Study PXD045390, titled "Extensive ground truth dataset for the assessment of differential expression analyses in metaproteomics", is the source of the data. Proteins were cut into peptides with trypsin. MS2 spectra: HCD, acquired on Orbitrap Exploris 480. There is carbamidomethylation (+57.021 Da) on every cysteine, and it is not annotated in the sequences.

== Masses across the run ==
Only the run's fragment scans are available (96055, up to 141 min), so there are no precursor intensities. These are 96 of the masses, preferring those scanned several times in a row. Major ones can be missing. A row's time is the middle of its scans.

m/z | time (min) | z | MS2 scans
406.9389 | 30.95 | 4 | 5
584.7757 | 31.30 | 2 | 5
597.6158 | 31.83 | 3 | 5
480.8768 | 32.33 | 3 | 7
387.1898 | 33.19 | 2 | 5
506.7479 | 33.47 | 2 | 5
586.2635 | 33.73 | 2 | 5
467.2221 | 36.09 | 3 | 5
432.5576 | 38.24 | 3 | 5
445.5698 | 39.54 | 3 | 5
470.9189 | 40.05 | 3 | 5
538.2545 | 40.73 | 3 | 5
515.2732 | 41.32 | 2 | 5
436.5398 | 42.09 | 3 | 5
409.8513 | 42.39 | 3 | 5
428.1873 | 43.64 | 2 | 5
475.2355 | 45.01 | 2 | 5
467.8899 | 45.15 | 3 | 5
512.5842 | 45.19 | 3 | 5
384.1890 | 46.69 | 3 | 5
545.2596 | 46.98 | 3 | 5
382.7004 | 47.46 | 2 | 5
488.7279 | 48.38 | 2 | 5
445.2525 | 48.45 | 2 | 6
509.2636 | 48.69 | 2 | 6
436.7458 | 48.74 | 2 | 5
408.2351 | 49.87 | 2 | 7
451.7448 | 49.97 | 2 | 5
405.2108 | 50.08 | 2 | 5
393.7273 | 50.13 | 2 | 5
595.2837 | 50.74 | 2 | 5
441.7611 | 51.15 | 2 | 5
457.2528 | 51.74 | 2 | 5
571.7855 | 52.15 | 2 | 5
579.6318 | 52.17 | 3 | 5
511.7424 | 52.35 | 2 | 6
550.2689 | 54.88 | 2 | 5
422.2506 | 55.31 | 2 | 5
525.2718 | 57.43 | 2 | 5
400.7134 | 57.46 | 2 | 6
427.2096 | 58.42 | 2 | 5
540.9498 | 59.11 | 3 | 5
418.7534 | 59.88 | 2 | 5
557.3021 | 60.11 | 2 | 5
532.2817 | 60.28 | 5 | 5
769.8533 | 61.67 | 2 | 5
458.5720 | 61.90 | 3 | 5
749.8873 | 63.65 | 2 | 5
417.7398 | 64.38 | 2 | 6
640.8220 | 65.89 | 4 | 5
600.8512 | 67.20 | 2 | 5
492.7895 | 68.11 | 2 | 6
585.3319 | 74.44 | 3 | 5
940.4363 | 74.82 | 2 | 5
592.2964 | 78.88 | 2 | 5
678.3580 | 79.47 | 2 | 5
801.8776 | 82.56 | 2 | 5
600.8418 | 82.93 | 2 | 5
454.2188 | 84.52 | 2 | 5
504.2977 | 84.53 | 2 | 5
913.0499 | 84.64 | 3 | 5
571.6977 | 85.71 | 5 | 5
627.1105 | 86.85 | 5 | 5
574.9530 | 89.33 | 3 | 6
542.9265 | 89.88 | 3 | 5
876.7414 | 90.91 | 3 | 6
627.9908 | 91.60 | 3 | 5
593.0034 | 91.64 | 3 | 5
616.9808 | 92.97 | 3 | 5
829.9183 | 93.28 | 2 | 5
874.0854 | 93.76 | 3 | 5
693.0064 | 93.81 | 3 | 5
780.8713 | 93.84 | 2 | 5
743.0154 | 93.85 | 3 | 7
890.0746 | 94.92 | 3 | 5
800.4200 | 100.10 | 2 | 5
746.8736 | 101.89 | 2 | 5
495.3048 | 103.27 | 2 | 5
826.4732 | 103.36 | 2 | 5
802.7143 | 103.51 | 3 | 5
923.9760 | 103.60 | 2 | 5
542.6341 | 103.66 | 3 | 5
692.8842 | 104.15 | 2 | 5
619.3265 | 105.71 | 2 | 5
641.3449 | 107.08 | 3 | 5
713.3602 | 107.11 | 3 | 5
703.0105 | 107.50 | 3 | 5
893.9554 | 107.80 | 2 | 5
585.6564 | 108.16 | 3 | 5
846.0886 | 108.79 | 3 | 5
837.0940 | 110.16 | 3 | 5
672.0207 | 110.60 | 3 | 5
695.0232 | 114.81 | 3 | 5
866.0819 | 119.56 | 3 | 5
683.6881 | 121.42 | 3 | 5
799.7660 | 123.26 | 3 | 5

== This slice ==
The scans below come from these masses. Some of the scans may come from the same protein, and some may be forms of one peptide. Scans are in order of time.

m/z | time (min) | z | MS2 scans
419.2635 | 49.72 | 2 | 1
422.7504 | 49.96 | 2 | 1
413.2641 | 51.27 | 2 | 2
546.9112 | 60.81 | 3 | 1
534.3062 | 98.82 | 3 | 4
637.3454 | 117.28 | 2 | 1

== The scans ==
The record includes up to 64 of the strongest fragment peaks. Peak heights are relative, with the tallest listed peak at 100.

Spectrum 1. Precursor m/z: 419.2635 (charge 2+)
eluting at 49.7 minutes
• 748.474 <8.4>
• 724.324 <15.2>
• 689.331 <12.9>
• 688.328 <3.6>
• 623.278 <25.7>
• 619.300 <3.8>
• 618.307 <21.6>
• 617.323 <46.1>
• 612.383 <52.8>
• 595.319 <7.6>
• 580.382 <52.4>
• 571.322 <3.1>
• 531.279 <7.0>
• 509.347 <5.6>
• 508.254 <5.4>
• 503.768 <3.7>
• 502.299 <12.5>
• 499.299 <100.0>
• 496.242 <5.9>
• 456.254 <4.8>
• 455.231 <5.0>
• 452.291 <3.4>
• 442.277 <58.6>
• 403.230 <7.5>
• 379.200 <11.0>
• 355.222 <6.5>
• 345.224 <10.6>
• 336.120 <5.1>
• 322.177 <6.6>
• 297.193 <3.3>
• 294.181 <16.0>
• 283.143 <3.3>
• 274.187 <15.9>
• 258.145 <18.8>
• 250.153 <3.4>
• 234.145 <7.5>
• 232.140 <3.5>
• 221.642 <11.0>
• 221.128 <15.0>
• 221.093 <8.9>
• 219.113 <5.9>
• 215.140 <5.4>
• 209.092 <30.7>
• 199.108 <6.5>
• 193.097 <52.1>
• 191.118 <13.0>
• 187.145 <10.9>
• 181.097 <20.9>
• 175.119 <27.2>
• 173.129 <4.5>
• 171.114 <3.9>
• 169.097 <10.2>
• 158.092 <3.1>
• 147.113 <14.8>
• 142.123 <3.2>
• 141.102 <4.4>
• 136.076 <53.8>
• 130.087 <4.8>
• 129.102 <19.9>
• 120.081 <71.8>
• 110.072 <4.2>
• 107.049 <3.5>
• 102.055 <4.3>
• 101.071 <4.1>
Likeliest peptide: KPAIVAPAA
Reliability: fairly confident, 90%
Also possible: n/a
Explained peaks:
mz,ion
258.145,y3
297.193,b3
509.347,b5
580.382,b6
748.474,b8
Probable second peptide in the scan: EPLGPAVR/2 at m/z 419.74, with y1 175.119, y2 274.187, y3 345.224, y4 442.277, y5 499.299, y6 612.383

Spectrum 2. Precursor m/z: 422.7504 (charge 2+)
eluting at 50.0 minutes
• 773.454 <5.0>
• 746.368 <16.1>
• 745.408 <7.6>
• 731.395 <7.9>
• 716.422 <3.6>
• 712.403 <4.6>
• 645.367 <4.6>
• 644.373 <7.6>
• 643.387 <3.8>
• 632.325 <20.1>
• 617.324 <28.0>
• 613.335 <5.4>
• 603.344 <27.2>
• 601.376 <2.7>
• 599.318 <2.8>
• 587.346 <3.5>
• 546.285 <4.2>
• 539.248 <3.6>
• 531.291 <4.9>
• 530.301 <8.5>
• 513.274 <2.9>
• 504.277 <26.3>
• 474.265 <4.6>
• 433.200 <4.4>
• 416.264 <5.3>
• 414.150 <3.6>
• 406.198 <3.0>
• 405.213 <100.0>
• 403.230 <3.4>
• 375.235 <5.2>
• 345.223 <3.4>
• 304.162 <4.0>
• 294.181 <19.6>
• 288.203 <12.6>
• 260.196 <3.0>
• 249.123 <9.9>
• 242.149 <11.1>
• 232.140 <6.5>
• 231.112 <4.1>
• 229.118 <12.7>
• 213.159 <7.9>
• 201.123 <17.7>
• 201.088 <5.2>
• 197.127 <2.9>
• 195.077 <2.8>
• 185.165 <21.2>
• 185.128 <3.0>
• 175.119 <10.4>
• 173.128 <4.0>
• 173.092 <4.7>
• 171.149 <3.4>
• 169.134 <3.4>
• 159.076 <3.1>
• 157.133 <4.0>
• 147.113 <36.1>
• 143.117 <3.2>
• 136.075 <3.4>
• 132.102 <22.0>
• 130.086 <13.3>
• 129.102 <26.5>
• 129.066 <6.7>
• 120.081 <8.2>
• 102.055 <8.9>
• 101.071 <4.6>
Likeliest peptide: AGLVETVR
Reliability: fairly confident, 90%
Also possible: n/a
Explained peaks:
mz,ion
101.071,a2
102.055,immonium E
129.066,b2
175.119,y1
242.149,b3
375.235,y3
504.277,y4
603.344,y5
716.422,y6
773.454,y7

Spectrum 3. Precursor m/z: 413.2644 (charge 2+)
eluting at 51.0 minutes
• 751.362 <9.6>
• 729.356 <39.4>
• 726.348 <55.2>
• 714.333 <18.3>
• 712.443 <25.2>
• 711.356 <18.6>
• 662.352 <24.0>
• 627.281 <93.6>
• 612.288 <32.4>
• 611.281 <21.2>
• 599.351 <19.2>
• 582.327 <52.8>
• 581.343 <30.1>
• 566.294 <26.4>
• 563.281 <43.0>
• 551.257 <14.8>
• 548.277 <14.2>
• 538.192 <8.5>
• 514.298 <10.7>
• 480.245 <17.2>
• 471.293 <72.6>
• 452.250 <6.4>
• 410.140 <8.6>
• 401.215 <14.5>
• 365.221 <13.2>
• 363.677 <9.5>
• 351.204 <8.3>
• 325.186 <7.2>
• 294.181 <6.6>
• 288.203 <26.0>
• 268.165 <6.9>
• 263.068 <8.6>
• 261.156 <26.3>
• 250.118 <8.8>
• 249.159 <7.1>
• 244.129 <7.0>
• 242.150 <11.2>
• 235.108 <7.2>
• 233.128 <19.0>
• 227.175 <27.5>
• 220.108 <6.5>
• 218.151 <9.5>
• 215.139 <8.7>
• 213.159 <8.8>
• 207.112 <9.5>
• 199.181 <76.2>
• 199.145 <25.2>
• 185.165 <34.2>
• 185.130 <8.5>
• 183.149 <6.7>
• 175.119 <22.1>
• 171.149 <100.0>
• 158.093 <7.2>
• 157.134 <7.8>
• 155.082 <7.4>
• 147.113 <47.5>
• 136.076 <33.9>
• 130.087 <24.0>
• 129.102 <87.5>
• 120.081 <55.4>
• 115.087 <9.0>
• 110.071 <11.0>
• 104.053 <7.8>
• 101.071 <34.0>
Likeliest peptide: ILQPLNK
Reliability: confident, 98%
Also possible: n/a
Explained peaks:
mz,ion
101.071,immonium Q
129.102,y1-H2O
130.087,y1-NH3
147.113,y1
199.181,a2
227.175,b2
244.129,y2-NH3
261.156,y2
325.186,internal-PLN
471.293,y4
582.327,y5-NH3
599.351,y5
Probable second peptide in the scan: VVM(+15.99)DFAK/2 at m/z 413.21, with b2 199.145, y2 218.151, y3 365.221, y4 480.245, y5 627.281, y6 726.348

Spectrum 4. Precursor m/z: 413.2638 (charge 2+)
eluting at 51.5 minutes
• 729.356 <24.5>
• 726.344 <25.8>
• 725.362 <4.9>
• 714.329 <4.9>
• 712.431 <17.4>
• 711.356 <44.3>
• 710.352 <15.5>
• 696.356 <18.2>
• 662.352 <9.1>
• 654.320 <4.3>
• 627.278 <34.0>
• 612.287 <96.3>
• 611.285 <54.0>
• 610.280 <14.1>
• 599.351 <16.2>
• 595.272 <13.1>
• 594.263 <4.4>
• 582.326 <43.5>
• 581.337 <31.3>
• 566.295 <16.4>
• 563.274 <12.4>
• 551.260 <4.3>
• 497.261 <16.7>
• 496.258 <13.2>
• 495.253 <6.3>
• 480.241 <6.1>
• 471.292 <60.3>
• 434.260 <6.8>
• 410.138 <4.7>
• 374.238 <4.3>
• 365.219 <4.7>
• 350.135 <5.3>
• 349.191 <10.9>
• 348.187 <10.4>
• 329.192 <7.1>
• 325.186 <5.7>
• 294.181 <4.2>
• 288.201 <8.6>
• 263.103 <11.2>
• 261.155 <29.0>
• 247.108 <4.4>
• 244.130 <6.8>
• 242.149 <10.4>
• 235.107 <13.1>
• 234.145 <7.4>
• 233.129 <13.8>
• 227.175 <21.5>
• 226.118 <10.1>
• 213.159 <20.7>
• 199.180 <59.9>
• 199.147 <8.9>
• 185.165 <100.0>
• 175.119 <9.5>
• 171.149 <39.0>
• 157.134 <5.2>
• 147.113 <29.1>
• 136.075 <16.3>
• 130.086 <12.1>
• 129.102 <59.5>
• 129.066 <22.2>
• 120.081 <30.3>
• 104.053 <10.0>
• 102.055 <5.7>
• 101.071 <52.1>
Same precursor as scan 3 and at about the same time. Shared peaks include scan 3's b2, y1, y2, y4 and y5.
Likeliest peptide: ILQPLNK
Reliability: confident, 99%
Also possible: n/a
Explained peaks:
mz,ion
101.071,immonium Q
129.102,y1-H2O
130.086,y1-NH3
147.113,y1
199.180,a2
227.175,b2
244.130,y2-NH3
261.155,y2
325.186,internal-PLN
374.238,y3
471.292,y4
582.326,y5-NH3
599.351,y5
712.431,y6

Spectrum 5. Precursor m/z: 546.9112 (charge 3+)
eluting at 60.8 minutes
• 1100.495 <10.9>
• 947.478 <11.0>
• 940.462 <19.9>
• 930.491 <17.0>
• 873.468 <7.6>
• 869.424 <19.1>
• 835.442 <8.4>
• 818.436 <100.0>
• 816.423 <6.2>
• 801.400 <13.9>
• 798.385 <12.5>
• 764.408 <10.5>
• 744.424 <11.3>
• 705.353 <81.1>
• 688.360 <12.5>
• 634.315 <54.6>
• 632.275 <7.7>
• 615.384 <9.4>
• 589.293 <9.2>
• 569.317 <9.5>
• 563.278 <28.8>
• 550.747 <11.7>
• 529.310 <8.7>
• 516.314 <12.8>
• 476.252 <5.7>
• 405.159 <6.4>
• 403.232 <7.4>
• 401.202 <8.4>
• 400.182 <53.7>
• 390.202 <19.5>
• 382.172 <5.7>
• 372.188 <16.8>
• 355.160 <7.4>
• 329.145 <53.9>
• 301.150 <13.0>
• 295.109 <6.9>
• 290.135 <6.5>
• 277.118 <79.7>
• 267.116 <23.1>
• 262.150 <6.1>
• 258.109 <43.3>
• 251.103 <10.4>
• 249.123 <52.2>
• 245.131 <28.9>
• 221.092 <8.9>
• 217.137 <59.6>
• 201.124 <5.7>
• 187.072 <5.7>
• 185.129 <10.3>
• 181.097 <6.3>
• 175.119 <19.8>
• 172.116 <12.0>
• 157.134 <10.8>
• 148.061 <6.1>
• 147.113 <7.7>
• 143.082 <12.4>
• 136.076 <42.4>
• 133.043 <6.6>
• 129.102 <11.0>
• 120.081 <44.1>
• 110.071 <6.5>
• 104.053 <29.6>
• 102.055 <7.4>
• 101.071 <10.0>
Likeliest peptide: MLMYCAANDGHLSR
Reliability: confident, 99%
Also possible: n/a
Explained peaks:
mz,ion
104.053,immonium M
110.071,immonium H
133.043,immonium C(cam)
136.076,immonium Y
175.119,y1
217.137,a2
245.131,b2
262.150,y2
550.747,y10++
569.317,y5
632.275,y11++
798.385,y7
869.424,y8
940.462,y9
1100.495,y10
Probable second peptide in the scan: YGEEVIVER/2 at m/z 547.28, with b2 221.092, y3 403.232, y4 516.314, y5 615.384, y6 744.424, y7 873.468, y8 930.491

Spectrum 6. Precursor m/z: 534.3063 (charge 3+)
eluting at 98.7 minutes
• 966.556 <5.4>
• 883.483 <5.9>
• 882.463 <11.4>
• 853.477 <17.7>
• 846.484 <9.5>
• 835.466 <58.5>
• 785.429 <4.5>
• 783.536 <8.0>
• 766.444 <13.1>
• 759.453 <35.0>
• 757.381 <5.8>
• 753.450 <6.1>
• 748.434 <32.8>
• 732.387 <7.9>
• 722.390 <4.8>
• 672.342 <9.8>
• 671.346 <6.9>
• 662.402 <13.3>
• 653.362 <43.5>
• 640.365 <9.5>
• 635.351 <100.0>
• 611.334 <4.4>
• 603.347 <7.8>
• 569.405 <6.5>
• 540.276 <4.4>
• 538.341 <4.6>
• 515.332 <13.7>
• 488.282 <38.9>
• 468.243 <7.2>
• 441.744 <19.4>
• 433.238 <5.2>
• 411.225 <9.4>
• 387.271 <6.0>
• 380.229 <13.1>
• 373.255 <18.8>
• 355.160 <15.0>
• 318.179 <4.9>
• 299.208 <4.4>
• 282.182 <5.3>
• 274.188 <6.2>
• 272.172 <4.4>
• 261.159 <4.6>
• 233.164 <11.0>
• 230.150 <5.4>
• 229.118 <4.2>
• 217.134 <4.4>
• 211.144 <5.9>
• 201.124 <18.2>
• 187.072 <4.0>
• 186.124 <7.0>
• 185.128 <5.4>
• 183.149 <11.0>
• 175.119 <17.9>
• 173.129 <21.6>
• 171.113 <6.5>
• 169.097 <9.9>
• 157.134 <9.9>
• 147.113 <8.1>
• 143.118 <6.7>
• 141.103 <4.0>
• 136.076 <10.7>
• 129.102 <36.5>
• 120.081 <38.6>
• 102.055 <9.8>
Likeliest peptide: LGKPAADISLFDVVR
Reliability: confident, 99%
Also possible: n/a
Explained peaks:
mz,ion
120.081,immonium F
141.103,b3-H2O++
143.118,a2
169.097,internal-PA
171.113,b2
173.129,internal-IS-CO
175.119,y1
186.124,internal-GK
187.072,internal-AD
201.124,internal-IS
229.118,internal-DI
261.159,b6-NH3++
274.188,y2
282.182,b3-NH3
299.208,b3
318.179,y5++
355.160,internal-PAAD
373.255,y3
468.243,internal-PAADI
488.282,y4
635.351,y5
653.362,b7
748.434,y6
766.444,b8
835.466,y7
853.477,b9
966.556,b10
Probable second peptide in the scan: TKPALELSPFQLVR/3 at m/z 533.65, with b2 230.150, y3 387.271, y4 515.332, b6 640.365, y5 662.402, b7 753.450, y6 759.453, y7 846.484

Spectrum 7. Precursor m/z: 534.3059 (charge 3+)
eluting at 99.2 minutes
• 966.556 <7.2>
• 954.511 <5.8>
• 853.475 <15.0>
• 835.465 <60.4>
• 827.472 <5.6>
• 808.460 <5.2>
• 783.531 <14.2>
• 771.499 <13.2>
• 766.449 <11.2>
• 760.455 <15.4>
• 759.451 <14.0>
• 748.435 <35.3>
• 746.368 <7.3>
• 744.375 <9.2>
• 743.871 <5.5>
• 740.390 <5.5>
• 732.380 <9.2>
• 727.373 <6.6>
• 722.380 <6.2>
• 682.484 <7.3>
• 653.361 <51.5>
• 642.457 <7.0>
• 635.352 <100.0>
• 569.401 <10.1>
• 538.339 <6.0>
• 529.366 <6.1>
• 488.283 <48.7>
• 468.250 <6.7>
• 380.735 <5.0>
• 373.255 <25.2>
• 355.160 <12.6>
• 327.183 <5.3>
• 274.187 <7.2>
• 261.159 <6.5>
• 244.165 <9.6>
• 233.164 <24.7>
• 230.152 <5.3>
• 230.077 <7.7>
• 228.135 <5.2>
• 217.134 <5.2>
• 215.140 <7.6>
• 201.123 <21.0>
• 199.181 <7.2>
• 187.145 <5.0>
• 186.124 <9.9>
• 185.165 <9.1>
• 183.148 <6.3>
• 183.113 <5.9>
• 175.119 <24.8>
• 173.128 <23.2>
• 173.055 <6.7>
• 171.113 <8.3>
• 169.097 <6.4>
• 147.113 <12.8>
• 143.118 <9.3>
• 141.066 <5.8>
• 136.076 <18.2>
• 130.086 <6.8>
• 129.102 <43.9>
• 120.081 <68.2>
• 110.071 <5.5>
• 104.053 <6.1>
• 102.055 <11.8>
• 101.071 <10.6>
The same precursor as scan 6. The peaks in common include that scan's b10, y1, y2, y3, y4, y5, y6 and y7.
Likeliest peptide: LGKPAADISLFDVVR
Reliability: confident, 99%
Also possible: n/a
Explained peaks:
mz,ion
120.081,immonium F
143.118,a2
169.097,internal-PA
171.113,b2
173.128,internal-IS-CO
175.119,y1
183.113,internal-IS-H2O
186.124,internal-GK
201.123,internal-IS
261.159,b6-NH3++
274.187,y2
327.183,b7++
355.160,internal-PAAD
373.255,y3
488.283,y4
538.339,b6
635.352,y5
653.361,b7
748.435,y6
766.449,b8
835.465,y7
853.475,b9
966.556,b10

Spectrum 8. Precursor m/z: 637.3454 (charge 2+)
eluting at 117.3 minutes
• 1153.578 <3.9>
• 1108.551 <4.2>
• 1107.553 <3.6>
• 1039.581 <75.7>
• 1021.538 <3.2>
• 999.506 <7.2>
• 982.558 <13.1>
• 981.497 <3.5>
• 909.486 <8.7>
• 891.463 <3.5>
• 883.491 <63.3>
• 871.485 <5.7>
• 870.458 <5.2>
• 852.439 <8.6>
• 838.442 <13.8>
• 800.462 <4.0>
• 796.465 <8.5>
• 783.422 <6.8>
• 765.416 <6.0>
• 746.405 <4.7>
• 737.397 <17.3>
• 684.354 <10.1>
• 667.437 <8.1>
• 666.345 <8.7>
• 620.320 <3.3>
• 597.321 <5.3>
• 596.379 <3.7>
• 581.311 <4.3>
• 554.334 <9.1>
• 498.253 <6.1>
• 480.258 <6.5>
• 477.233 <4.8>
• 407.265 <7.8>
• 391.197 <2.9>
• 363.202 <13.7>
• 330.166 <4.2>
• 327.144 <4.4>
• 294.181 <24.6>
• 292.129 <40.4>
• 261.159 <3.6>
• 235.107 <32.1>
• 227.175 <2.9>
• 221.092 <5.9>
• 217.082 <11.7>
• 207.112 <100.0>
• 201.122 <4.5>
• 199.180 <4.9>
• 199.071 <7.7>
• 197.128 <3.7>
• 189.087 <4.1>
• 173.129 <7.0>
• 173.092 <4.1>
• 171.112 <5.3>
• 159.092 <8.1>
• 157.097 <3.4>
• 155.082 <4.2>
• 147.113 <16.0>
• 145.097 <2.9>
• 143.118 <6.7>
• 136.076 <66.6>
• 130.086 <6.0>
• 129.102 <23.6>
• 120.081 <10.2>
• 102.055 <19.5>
Likeliest peptide: AYGVSELFLFK
Reliability: confident, 99%
Also possible: n/a
Explained peaks:
mz,ion
102.055,immonium E
120.081,immonium F
129.102,y1-H2O
130.086,y1-NH3
136.076,immonium Y
147.113,y1
157.097,internal-GV
189.087,internal-SE-CO
199.071,internal-SE-H2O
207.112,a2
217.082,internal-SE
221.092,internal-YG
235.107,b2
261.159,internal-LF
292.129,b3
294.181,y2
330.166,internal-SEL
363.202,a4
391.197,b4
407.265,y3
477.233,internal-SELF
554.334,y4
796.465,y6
883.491,y7
982.558,y8
1039.581,y9
Probable second peptide in the scan: VPTLGESVSEATVGTWFK/3 at m/z 636.66, with b2 197.128, y3 480.258, y4 581.311, b6 597.321, b7 684.354, y6 737.397, b8 783.422, y7 838.442, b9 870.458, y8 909.486

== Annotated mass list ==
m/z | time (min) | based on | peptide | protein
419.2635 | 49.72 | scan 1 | KPAIVAPAA | rirA
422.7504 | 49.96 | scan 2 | AGLVETVR | rirA
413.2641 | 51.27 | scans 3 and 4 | ILQPLNK | rirA
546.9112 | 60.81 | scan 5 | MLMYCAANDGHLSR | rirA
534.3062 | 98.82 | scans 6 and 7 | LGKPAADISLFDVVR | rirA
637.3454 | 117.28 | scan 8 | AYGVSELFLFK | rirA

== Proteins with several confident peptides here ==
- Scans 1, 2, 3, 4, 5, 6, 7 and 8: 6 peptides of Rhizobium iron regulator (rirA, Q1ML82, Rhizobium johnstonii). These scans cover residues 13-26, 33-58, 66-80 and 152-160 of its 160 residues.